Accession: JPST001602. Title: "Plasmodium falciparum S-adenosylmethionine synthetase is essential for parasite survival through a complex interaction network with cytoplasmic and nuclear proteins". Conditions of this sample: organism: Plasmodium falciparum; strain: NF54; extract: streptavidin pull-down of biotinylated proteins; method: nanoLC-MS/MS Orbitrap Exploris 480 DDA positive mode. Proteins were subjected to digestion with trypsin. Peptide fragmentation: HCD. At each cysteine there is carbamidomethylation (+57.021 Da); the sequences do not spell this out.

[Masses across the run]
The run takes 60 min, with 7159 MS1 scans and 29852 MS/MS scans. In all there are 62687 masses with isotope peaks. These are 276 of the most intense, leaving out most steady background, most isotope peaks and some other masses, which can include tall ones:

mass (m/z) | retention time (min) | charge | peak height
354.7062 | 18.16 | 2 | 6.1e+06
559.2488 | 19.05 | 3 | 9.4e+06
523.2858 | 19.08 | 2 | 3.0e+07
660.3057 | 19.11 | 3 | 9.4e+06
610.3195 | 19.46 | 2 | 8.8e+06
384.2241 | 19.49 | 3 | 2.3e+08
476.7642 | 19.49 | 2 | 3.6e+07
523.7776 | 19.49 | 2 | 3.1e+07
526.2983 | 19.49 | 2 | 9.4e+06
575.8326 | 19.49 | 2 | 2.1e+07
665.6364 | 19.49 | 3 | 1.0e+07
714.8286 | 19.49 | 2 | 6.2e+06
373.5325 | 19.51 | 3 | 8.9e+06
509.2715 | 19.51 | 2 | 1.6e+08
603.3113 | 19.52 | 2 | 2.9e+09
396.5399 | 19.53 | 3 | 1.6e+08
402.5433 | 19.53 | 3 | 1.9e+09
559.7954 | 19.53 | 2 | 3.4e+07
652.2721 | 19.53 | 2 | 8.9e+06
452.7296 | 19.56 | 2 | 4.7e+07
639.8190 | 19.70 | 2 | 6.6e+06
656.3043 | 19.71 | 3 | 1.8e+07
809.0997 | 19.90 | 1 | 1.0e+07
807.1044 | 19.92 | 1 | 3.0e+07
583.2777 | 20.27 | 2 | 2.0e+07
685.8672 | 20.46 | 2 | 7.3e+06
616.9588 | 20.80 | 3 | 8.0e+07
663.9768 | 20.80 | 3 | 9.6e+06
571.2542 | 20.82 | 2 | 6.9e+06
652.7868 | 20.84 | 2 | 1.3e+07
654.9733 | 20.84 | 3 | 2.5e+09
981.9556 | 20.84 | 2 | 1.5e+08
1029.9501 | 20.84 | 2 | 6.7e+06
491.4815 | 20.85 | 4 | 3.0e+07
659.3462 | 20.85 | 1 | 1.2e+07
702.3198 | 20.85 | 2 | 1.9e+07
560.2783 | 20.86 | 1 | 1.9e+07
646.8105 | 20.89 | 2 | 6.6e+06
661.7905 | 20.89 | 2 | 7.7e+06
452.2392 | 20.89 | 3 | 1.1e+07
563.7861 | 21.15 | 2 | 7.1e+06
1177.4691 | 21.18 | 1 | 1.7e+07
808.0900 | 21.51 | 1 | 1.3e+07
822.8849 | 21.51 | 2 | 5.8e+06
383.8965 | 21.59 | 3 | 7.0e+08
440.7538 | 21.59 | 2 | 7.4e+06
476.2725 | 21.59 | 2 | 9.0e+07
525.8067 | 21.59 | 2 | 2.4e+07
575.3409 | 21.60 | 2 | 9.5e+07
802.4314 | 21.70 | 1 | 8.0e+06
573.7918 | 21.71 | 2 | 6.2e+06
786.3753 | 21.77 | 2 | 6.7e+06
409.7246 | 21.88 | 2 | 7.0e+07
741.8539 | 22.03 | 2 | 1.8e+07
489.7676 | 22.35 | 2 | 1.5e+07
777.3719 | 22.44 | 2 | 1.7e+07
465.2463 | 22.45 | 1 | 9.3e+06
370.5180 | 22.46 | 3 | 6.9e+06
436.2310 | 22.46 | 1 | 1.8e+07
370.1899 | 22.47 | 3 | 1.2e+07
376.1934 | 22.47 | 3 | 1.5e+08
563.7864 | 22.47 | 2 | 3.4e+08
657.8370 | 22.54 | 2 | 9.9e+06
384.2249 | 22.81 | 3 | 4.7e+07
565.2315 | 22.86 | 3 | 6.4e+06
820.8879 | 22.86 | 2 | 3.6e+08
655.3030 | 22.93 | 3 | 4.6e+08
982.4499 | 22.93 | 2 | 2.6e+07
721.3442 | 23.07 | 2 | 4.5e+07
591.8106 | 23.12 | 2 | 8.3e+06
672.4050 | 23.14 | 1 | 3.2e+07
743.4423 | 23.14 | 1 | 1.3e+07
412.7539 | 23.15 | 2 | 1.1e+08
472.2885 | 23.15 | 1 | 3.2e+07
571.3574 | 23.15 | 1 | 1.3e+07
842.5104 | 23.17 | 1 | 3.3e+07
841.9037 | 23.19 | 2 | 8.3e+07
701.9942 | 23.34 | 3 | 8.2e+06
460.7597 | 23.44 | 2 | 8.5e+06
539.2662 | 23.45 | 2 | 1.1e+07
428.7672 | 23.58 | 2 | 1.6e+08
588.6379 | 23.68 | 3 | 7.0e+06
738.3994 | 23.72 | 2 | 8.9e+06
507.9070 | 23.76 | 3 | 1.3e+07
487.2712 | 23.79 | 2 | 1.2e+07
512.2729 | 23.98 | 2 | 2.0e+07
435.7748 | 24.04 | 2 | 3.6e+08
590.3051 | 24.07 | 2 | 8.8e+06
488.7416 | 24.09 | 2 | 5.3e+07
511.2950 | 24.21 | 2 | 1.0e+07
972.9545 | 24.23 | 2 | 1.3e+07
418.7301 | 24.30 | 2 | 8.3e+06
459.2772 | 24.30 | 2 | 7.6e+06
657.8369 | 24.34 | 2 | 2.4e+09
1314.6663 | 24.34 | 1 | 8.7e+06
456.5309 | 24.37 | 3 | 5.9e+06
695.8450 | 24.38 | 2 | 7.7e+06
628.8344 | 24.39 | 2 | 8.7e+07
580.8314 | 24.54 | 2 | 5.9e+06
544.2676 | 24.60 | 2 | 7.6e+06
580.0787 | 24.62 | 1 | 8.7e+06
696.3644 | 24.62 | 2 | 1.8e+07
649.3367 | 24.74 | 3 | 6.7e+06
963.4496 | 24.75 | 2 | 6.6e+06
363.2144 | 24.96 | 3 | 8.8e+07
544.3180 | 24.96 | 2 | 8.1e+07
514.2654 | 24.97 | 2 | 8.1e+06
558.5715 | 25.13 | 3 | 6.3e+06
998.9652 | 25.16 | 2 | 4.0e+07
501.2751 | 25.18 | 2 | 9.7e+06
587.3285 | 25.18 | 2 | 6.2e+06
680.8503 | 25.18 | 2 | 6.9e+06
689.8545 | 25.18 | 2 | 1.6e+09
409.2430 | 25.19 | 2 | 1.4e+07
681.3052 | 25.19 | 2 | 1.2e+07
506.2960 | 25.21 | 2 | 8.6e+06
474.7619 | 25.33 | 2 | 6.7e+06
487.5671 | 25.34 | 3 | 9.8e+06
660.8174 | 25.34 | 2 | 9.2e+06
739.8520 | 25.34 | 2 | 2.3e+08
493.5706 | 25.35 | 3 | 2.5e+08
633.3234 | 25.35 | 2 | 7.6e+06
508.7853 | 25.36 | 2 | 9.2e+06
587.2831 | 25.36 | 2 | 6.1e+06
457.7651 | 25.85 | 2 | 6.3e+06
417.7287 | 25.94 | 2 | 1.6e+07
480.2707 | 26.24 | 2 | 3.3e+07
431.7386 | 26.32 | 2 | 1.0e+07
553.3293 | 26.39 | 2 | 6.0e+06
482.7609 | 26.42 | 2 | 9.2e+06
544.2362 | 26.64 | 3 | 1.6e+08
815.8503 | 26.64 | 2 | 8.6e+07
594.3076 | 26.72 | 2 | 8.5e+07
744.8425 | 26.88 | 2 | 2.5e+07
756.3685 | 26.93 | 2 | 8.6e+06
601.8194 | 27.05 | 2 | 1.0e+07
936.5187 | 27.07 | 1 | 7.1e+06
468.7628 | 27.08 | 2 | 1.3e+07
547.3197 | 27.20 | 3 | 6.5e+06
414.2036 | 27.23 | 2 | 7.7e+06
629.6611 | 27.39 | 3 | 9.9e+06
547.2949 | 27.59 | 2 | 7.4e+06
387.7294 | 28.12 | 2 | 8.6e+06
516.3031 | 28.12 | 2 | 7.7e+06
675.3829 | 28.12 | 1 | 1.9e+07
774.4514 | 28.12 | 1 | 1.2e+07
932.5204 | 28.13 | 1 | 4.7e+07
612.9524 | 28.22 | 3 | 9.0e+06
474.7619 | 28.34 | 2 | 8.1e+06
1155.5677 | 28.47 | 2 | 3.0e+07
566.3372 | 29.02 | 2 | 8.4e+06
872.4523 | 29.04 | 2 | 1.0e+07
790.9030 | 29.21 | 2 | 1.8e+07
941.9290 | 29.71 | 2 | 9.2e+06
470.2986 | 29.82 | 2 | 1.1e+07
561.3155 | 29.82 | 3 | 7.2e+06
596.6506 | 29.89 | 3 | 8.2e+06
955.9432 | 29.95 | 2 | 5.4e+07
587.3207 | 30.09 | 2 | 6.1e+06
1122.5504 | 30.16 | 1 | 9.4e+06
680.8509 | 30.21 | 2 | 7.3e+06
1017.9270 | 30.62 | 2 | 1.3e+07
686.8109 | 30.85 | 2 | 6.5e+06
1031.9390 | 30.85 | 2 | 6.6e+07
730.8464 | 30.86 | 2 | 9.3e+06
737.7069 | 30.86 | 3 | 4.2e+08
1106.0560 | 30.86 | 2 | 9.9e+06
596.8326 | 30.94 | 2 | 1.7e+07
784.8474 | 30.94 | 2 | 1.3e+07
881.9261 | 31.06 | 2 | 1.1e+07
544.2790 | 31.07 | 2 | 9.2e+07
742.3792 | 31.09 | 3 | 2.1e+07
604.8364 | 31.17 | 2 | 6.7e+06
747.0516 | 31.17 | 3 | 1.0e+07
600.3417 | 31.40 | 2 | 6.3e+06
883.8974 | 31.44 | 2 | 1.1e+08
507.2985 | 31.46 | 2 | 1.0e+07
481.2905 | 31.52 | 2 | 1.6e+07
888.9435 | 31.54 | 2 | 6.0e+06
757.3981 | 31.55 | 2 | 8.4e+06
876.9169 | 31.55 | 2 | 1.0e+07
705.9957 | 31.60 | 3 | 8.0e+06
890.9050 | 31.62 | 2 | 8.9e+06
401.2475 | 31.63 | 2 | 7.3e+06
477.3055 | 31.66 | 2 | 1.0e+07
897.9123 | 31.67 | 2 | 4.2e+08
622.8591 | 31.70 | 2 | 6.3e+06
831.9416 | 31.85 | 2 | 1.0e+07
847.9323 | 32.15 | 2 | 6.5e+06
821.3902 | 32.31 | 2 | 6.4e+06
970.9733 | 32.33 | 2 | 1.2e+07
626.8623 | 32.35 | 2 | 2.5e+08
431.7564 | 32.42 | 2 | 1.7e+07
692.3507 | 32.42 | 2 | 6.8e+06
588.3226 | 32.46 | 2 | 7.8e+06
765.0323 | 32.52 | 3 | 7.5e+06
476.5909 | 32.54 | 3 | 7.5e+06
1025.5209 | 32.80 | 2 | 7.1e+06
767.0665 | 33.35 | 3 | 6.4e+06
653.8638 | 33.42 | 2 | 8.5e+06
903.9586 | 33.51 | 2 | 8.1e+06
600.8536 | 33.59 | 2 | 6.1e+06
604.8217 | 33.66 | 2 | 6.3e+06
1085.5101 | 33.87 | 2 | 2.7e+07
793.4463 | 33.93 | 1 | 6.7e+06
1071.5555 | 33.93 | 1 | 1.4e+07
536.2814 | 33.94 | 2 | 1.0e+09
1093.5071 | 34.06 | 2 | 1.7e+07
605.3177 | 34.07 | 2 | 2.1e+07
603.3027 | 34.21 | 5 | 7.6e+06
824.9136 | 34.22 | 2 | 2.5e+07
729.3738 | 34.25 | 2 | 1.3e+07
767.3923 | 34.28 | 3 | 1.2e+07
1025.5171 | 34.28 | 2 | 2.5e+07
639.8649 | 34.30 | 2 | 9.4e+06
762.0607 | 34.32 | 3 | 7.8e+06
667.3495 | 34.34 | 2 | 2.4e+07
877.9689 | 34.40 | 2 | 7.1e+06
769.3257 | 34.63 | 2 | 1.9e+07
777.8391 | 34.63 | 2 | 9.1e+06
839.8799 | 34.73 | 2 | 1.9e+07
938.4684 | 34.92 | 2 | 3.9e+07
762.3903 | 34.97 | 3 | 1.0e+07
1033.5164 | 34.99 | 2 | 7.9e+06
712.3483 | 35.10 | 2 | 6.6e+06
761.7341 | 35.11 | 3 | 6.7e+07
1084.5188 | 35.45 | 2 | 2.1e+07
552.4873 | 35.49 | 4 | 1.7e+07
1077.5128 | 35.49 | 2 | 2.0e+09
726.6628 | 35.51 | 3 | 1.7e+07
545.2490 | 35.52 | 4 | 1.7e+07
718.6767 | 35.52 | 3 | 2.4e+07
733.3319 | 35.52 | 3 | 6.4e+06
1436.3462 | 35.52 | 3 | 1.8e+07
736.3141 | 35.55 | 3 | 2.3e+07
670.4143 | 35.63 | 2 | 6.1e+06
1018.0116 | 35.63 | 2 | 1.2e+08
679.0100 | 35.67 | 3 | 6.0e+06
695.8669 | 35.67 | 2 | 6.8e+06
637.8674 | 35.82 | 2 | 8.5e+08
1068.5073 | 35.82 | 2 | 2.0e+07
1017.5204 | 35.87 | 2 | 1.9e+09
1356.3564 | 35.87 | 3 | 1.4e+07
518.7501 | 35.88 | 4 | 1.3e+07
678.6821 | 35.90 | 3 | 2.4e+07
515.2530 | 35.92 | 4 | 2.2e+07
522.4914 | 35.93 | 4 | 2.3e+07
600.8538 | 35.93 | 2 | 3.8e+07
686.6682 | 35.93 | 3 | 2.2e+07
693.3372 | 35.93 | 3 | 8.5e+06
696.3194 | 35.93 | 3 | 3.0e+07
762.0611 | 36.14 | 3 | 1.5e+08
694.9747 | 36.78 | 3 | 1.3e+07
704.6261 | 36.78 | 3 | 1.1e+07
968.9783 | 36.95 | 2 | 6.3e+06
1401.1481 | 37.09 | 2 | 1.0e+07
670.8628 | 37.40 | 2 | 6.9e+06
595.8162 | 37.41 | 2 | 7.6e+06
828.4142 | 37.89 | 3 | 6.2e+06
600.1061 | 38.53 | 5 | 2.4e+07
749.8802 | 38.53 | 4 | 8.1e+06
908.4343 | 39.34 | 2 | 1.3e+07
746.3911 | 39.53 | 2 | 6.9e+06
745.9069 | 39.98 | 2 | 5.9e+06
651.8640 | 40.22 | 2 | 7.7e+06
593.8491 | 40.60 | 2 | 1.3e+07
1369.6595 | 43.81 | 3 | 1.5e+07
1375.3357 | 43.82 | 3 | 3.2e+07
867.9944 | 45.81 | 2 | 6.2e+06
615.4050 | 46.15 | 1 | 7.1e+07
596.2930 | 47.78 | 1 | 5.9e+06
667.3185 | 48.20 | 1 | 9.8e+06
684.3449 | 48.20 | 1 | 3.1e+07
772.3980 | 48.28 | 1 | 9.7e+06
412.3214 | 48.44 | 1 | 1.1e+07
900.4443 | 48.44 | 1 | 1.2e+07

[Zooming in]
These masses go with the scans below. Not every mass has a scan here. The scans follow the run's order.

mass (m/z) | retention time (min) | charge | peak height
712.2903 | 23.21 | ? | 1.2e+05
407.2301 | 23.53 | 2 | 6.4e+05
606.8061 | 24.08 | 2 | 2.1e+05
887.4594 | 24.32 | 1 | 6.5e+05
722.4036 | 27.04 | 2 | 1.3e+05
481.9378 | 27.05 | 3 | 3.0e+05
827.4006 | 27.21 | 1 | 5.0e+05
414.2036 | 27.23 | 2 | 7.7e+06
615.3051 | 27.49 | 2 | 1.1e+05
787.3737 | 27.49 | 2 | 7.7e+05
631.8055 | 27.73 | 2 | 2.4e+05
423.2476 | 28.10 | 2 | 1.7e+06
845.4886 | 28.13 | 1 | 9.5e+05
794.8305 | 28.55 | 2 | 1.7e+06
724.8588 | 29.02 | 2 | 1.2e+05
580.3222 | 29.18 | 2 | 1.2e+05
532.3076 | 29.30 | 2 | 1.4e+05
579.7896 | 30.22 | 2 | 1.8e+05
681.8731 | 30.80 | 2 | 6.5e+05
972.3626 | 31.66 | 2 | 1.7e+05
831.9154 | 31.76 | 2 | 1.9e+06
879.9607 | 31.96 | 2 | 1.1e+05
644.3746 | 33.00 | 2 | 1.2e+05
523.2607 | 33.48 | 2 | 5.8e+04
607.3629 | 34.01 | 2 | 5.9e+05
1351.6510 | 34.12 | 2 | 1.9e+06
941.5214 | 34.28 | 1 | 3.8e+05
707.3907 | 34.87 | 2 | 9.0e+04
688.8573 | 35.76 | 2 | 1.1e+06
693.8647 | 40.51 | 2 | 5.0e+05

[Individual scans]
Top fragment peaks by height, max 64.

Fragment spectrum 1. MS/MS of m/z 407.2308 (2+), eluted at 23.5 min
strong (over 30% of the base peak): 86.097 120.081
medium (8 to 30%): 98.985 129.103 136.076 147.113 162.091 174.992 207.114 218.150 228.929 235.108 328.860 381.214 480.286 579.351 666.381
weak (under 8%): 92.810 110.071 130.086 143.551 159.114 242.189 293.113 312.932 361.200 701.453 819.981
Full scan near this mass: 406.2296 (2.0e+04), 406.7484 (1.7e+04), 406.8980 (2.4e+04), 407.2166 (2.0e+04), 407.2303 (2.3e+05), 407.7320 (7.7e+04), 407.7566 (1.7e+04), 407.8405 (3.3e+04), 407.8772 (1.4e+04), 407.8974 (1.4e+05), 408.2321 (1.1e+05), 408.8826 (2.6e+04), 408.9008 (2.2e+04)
Match: FSVVYAK
Chance of being right: 99%
Identified fragments:
Imm-F	120.081
y1-H2O	129.103
y1-NH3	130.086
Imm-Y	136.076
y1	147.113
a2	207.114
y2	218.150
b2	235.108
y3	381.214
y4	480.286
y5	579.351
y6	666.381

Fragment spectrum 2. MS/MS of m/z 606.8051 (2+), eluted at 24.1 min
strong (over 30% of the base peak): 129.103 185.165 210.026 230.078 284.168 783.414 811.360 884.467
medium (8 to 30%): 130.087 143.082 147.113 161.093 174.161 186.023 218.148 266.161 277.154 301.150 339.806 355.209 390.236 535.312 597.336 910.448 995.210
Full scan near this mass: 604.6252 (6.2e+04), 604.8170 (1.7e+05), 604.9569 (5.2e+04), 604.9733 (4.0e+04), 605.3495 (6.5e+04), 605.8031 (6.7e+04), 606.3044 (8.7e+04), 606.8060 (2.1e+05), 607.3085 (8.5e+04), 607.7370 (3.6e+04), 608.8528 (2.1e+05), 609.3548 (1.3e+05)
Match: DGGVTWIEAHK
Chance of being right: 99%
Identified fragments:
y1-H2O	129.103
y1-NH3	130.087
y1	147.113
b3	230.078
y2-H2O	266.161
y2	284.168
y3	355.209
y5	597.336
y6	783.414
y7	884.467

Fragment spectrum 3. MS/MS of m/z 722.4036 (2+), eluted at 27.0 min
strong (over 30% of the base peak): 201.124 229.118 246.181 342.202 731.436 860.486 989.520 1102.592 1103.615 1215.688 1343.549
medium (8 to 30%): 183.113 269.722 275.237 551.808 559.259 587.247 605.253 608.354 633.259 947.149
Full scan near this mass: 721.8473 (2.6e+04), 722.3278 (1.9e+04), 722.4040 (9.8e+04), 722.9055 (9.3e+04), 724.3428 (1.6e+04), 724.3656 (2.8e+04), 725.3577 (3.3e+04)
Match: EVIIEEVKEEVK
Chance of being right: 99%
Identified fragments:
a2	201.124
b2	229.118
y2	246.181
b3	342.202
y9(2+)	551.808
y10(2+)	608.354
y6	731.436
y7	860.486
y8	989.520
y9	1102.592
y10	1215.688

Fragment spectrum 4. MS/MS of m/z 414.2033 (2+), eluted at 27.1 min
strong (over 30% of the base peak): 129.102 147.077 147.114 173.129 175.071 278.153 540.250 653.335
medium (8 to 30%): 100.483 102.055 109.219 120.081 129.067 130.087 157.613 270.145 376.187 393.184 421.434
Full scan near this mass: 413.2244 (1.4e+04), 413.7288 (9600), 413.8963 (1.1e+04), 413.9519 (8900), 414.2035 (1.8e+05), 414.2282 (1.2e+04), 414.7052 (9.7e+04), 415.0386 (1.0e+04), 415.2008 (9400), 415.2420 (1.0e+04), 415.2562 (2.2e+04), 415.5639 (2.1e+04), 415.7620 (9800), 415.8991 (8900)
Match: SSIFDMK
Chance of being right: 99%
Identified fragments:
Imm-F	120.081
y1-H2O	129.102
y1-NH3	130.087
a2	147.077
y1	147.114
b2	175.071
b3-H2O	270.145
y2	278.153
int. IFD	376.187
y3	393.184
y4	540.250
y5	653.335

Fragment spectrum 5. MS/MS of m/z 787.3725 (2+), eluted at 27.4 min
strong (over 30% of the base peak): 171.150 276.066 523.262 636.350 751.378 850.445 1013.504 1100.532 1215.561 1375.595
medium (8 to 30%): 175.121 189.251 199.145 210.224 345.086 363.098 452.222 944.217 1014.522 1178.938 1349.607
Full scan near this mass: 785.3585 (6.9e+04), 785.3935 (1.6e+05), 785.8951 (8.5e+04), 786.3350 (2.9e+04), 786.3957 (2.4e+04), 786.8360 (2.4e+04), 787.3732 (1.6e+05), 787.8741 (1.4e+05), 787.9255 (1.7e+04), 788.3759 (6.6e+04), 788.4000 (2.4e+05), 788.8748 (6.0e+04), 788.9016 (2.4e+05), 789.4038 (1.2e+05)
Match: VVCDSYVDLAYNR
Chance of being right: 99%
Identified fragments:
a2	171.150
y1	175.121
b2	199.145
int. CD	276.066
int. CDS-H2O	345.086
int. CDS	363.098
y3	452.222
y4	523.262
y5	636.350
y6	751.378
y7	850.445
y8	1013.504
y9	1100.532
y10	1215.561
y11	1375.595

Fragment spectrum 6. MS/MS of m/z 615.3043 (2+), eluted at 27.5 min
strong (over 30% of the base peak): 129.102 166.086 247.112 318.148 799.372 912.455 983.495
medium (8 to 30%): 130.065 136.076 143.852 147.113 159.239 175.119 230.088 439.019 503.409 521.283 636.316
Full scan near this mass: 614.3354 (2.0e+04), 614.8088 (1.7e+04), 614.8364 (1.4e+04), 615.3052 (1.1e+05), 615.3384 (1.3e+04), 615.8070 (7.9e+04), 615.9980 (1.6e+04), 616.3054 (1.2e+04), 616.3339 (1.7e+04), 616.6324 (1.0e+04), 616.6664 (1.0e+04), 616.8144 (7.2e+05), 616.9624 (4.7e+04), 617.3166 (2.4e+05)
Match: VM(ox)ALYDFQAR
Chance of being right: 99%
Identified fragments:
Imm-Y	136.076
y1	175.119
b2	247.112
b3	318.148
y4	521.283
y5	636.316
y6	799.372
y7	912.455
y8	983.495

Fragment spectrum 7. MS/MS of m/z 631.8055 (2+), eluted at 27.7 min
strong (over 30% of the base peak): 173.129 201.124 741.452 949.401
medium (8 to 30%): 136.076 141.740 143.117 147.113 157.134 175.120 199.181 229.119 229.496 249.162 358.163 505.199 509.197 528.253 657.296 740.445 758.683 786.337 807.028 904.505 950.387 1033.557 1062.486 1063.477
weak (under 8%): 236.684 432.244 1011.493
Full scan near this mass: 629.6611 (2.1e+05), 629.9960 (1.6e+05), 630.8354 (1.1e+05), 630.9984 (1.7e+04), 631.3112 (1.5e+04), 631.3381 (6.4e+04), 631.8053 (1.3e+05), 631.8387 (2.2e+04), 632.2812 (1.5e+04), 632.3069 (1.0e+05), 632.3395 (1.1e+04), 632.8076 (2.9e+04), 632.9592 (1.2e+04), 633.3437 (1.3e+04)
Match: SLLYEESYMK
Chance of being right: 99%
Identified fragments:
Imm-Y	136.076
y1	147.113
a2	173.129
b2	201.124
y4	528.253
y5	657.296
y6	786.337
y7	949.401
y8	1062.486

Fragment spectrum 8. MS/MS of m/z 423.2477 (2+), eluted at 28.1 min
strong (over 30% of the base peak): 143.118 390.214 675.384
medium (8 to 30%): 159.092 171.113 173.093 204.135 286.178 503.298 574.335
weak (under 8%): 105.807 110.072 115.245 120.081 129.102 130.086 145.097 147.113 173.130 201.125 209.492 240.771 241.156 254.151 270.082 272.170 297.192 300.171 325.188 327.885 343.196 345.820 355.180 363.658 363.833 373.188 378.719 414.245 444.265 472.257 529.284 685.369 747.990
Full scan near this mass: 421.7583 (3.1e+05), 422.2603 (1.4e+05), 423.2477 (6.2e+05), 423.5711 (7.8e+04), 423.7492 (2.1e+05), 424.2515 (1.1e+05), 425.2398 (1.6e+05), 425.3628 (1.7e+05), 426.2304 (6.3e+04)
Match: AVTALWGK
Chance of being right: 99%
Identified fragments:
y1-H2O	129.102
y1-NH3	130.086
a2	143.118
int. TA-CO	145.097
y1	147.113
Imm-W	159.092
b2	171.113
int. TA	173.093
int. VT-CO	173.130
int. VT	201.125
y2	204.135
b3-H2O	254.151
int. TAL	286.178
int. LW	300.171
b4-H2O	325.188
b4	343.196
y3-NH3	373.188
y3	390.214
prec-H2O(2+)	414.245
int. TALW	472.257
y4	503.298
y5	574.335
y6	675.384

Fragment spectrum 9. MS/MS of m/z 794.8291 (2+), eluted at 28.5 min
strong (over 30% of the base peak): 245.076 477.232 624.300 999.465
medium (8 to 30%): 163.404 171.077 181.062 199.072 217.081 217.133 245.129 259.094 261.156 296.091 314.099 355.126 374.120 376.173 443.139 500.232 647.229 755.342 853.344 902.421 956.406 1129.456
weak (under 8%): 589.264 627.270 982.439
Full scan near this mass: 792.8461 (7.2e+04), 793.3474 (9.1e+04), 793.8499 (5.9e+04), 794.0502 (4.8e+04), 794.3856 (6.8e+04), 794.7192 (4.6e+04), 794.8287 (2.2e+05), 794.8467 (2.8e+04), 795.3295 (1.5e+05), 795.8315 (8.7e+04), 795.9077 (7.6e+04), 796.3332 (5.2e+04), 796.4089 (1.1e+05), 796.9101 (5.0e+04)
Match: ESDEEPFMFSENK
Chance of being right: 99%
Identified fragments:
b2-H2O	199.072
b2	217.081
int. PF-CO	217.133
int. DE	245.076
int. PF	245.129
int. EE	259.094
y2	261.156
b3-H2O	314.099
int. DEE	374.120
int. PFM	376.173
b4-H2O	443.139
y4	477.232
y8(2+)	500.232
y5	624.300
y6	755.342
y7	902.421
y8-NH3	982.439
y8	999.465

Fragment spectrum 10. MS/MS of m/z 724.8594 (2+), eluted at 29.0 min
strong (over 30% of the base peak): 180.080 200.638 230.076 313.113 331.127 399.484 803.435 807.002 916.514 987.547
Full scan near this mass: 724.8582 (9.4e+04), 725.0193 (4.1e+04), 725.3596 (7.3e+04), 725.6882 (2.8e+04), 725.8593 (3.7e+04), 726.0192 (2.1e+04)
Match: DNTMAIDNIVNTK
Chance of being right: 90%
Identified fragments:
b2	230.076
b3-H2O	313.113
b3	331.127
y7	803.435
y8	916.514
y9	987.547

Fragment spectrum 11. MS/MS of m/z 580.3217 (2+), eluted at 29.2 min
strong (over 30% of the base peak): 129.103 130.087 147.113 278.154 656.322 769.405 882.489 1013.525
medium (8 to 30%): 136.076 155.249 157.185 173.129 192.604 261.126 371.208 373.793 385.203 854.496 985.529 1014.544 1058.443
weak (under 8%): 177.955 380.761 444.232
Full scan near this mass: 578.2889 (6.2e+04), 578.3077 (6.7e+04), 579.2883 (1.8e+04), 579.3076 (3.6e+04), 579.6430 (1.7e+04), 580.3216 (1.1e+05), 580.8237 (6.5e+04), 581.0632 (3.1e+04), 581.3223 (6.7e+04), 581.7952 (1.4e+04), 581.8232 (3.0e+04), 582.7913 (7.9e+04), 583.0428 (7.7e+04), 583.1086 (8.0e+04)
Match: GVMRPDLIMK
Chance of being right: 99%
Identified fragments:
a2	129.103
y1-NH3	130.087
y1	147.113
y2-NH3	261.126
y2	278.154
b7(2+)	385.203
b4	444.232
b6	656.322
b7	769.405
y7-H2O	854.496
b8	882.489
y8-H2O	985.529
b9	1013.525

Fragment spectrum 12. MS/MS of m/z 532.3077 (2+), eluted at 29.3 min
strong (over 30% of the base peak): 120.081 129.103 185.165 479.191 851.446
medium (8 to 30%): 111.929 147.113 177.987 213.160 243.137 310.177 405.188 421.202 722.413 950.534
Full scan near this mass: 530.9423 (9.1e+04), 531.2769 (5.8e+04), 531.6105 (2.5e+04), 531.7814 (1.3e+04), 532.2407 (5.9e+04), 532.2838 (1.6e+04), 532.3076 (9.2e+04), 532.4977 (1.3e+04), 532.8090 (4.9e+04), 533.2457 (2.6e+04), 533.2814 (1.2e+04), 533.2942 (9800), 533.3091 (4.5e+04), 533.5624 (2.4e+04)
Match: IVEGLLEYK
Chance of being right: 99%
Identified fragments:
y1-H2O	129.103
y1	147.113
a2	185.165
b2	213.160
y2	310.177
y3-H2O	421.202
y6	722.413
y7	851.446
y8	950.534

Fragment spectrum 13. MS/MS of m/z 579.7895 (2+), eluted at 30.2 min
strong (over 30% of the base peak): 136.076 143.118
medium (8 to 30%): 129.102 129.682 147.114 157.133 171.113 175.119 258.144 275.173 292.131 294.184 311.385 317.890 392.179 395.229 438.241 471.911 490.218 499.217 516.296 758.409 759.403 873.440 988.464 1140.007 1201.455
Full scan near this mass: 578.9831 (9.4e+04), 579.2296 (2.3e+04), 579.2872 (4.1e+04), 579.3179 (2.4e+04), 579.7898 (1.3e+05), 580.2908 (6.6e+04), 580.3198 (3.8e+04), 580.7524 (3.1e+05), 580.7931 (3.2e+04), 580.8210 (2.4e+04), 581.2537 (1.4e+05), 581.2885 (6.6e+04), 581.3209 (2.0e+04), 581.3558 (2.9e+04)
Match: GLDDSLYTFK
Chance of being right: 99%
Identified fragments:
y1-H2O	129.102
Imm-Y	136.076
a2	143.118
y1	147.114
b2	171.113
a3	258.144
y2	294.184
y3	395.229
y6	758.409
y7	873.440
y8	988.464

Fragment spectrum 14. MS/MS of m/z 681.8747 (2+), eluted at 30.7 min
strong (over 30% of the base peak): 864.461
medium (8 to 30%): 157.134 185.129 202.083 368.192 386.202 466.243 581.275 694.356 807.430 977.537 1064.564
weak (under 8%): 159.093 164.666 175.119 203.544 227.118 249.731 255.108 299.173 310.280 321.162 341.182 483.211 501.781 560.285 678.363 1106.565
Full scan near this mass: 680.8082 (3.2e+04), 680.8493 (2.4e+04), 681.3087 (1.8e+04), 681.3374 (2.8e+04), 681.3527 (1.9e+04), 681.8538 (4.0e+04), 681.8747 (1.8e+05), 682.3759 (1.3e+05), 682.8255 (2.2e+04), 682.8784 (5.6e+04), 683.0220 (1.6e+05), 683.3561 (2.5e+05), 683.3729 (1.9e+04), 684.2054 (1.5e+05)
Match: LANSIGLIDAGYR
Chance of being right: 99%
Identified fragments:
a2	157.134
y1	175.119
b2	185.129
int. NS	202.083
b3	299.173
y2-NH3	321.162
b4-H2O	368.192
b4	386.202
y4	466.243
y5	581.275
y6	694.356
y7	807.430
y8	864.461
y9	977.537
y10	1064.564

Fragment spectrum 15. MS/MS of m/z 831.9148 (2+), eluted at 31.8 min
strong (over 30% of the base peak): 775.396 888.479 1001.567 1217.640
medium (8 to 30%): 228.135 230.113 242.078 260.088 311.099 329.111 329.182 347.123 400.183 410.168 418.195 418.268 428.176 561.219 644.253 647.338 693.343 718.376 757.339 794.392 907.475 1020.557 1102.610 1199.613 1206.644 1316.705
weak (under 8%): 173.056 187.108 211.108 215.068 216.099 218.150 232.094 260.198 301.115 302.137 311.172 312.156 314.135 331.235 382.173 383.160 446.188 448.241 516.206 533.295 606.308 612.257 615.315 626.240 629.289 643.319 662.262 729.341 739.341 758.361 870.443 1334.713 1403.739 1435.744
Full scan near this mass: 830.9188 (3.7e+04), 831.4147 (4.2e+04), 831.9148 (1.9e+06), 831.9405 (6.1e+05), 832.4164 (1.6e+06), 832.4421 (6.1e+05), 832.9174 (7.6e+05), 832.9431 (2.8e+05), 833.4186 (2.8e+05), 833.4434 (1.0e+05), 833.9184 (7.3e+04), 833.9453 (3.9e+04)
Match: N(deam)GSSVDTLLGANDSALK
Chance of being right: 99%
Identified fragments:
b2	173.056
int. SV	187.108
a3	232.094
b3-H2O	242.078
b3	260.088
y2	260.198
int. AND	301.115
int. SVD	302.137
b4-H2O	329.111
y3	331.235
b4	347.123
a5	418.195
y4	418.268
b5-H2O	428.176
b5	446.188
y5	533.295
b6	561.219
b7-H2O	644.253
y6	647.338
b7	662.262
y7	718.376
b8-H2O	757.339
y8-NH3	758.361
y8	775.396
y9	888.479
y10	1001.567
y11	1102.610
y12	1217.640
y13	1316.705
y14	1403.739

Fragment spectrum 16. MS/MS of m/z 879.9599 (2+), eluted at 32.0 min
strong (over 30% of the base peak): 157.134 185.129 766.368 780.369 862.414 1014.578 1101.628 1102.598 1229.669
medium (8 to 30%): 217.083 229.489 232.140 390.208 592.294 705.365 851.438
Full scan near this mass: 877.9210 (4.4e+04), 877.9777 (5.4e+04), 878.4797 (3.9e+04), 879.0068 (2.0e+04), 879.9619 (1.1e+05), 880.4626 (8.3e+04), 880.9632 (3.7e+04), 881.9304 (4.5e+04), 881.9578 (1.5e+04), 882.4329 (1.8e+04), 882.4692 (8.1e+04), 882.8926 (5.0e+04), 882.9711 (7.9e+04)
Match: ALESEQSPIVIMATNR
Chance of being right: 90%
Identified fragments:
a2	157.134
b2	185.129
int. ES	217.083
y3	390.208
y5	592.294
y6	705.365
y9	1014.578
y10	1101.628
y11	1229.669

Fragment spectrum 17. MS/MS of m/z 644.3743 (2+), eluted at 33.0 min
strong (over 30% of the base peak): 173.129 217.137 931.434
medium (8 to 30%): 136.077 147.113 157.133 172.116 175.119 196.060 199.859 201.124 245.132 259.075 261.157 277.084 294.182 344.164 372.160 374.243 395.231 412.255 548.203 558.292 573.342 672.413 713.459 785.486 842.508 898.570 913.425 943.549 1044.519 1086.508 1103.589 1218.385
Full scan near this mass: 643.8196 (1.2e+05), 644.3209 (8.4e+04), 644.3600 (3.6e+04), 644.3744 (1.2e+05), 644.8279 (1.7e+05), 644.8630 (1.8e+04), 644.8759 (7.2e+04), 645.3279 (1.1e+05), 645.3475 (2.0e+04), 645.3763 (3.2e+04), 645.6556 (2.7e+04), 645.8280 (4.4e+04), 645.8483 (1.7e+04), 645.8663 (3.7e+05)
Match: EM(ox)IILQGIINK
Chance of being right: 99%
Identified fragments:
y1	147.113
b2-H2O	259.075
y2	261.157
b2	277.084
b3-H2O	372.160
y3	374.243
int. ILQG	412.255
y6	672.413
y7	785.486
y8	898.570

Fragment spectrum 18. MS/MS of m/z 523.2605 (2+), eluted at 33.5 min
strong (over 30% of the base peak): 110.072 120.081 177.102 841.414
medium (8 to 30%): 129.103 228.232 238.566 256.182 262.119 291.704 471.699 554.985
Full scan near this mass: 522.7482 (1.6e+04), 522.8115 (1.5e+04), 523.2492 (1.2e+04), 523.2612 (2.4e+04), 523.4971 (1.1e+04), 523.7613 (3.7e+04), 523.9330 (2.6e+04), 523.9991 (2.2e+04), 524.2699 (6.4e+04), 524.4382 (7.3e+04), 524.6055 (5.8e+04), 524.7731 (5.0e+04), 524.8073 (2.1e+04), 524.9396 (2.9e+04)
Match: GFGFVSFER
Chance of being right: 40%
Identified fragments:
Imm-F	120.081
a2	177.102
b3	262.119
y7	841.414

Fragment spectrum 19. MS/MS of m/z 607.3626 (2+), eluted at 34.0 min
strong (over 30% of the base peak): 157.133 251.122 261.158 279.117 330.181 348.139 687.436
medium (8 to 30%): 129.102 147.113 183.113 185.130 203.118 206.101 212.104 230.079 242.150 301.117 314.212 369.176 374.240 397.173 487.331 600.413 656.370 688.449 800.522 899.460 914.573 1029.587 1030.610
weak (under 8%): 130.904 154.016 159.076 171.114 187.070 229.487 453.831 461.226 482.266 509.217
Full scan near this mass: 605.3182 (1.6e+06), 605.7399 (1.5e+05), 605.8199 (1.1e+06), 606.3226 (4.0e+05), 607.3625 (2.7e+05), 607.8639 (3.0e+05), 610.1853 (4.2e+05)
Match: LADNISLLLNK
Chance of being right: 99%
Identified fragments:
y1-H2O	129.102
y1	147.113
a2	157.133
b2	185.130
y2	261.158
int. ADN	301.117
int. ISL	314.212
y3	374.240
b4-NH3	397.173
y4	487.331
y5	600.413
y6	687.436
y7	800.522
y8	914.573
y9	1029.587

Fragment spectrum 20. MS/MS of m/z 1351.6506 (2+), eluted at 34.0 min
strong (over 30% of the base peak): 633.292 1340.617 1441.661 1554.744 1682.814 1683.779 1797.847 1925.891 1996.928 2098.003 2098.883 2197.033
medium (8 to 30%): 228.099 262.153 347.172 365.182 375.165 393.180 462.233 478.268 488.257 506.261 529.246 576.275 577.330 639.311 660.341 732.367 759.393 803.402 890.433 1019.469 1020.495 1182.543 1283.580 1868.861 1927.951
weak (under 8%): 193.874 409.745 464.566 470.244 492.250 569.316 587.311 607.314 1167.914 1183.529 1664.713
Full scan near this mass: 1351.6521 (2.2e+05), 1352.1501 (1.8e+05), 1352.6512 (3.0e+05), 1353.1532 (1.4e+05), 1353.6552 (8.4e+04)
Match: unknown

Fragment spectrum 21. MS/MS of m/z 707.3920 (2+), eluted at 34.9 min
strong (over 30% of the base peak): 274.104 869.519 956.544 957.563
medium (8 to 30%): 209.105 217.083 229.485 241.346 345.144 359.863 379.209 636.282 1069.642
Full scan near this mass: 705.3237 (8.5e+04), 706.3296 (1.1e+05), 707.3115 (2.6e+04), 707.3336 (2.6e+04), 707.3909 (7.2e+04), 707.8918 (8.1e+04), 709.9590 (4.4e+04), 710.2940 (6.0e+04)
Match: SEGALSPGGVASLLR
Chance of being right: 90%
Identified fragments:
b2	217.083
b3	274.104
b4	345.144
y9	869.519
y10	956.544
y11	1069.642

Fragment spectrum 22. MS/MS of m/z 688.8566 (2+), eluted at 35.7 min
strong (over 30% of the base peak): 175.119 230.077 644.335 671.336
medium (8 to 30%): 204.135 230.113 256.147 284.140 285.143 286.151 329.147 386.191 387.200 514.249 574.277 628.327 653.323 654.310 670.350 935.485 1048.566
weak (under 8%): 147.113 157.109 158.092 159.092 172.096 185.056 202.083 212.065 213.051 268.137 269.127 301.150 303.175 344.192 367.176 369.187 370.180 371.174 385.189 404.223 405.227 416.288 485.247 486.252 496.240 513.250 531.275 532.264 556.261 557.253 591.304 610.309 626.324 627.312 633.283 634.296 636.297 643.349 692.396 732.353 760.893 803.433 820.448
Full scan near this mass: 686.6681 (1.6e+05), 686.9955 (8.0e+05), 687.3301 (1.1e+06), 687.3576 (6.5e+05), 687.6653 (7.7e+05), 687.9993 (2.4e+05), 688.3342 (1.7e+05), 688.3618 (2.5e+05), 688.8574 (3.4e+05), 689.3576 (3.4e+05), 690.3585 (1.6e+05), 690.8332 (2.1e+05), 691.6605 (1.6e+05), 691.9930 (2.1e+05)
Match: DNVLDQFELVGK
Chance of being right: 99%
Identified fragments:
y1	147.113
a2	202.083
y2	204.135
b2-H2O	212.065
b2-NH3	213.051
b2	230.077
a3	301.150
b3	329.147
y4	416.288
b5	557.253
y6	692.396
y7-NH3	803.433
y7	820.448
y8	935.485
y9	1048.566

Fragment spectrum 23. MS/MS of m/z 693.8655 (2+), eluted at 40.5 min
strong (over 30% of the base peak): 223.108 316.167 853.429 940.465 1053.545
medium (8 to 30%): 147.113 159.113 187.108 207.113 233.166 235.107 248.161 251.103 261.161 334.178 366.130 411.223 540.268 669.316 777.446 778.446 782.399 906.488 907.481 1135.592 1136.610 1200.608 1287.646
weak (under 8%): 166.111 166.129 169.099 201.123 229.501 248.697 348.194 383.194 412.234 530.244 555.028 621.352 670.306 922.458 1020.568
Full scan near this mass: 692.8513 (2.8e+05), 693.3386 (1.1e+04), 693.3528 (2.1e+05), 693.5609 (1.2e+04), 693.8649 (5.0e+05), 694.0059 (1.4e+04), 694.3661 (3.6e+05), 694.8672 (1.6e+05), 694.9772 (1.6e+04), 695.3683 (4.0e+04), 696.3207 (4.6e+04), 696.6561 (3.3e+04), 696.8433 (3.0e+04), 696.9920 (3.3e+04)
Match: VSFLSALEEYTK
Chance of being right: 99%
Identified fragments:
y1	147.113
a2	159.113
b2-H2O	169.099
b2	187.108
int. LS	201.123
int. SF-CO	207.113
int. FL-CO	233.166
int. SF	235.107
y2	248.161
int. FL	261.161
b3-H2O	316.167
b3	334.178
int. SFL	348.194
y6-NH3(2+)	383.194
y3	411.223
y4	540.268
y5	669.316
y6	782.399
y7	853.429
y8-H2O	922.458
y8	940.465
y9	1053.545
y10	1200.608
y11	1287.646

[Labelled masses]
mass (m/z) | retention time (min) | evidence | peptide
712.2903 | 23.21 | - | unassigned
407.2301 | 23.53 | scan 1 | FSVVYAK
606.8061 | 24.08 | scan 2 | DGGVTWIEAHK
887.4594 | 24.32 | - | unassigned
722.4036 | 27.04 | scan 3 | EVIIEEVKEEVK
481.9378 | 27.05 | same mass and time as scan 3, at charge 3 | EVIIEEVKEEVK
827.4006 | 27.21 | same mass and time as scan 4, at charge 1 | SSIFDMK
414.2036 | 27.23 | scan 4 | SSIFDMK
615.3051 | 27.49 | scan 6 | VM(ox)ALYDFQAR
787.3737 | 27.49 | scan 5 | VVCDSYVDLAYNR
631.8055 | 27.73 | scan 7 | SLLYEESYMK
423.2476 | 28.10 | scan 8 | AVTALWGK
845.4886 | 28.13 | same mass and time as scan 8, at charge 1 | AVTALWGK
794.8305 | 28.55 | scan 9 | ESDEEPFMFSENK
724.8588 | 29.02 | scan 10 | DNTMAIDNIVNTK
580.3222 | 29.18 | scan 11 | GVMRPDLIMK
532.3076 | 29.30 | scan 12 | IVEGLLEYK
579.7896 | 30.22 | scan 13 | GLDDSLYTFK
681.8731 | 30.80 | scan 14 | LANSIGLIDAGYR
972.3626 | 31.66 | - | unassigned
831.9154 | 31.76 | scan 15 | N(deam)GSSVDTLLGANDSALK
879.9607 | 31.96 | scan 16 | ALESEQSPIVIMATNR
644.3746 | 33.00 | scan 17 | EM(ox)IILQGIINK
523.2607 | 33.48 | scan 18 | GFGFVSFER (only a guess)
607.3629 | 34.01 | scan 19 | LADNISLLLNK
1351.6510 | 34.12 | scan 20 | unassigned
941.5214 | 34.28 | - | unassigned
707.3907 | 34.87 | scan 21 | SEGALSPGGVASLLR
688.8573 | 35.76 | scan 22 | DNVLDQFELVGK
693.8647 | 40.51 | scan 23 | VSFLSALEEYTK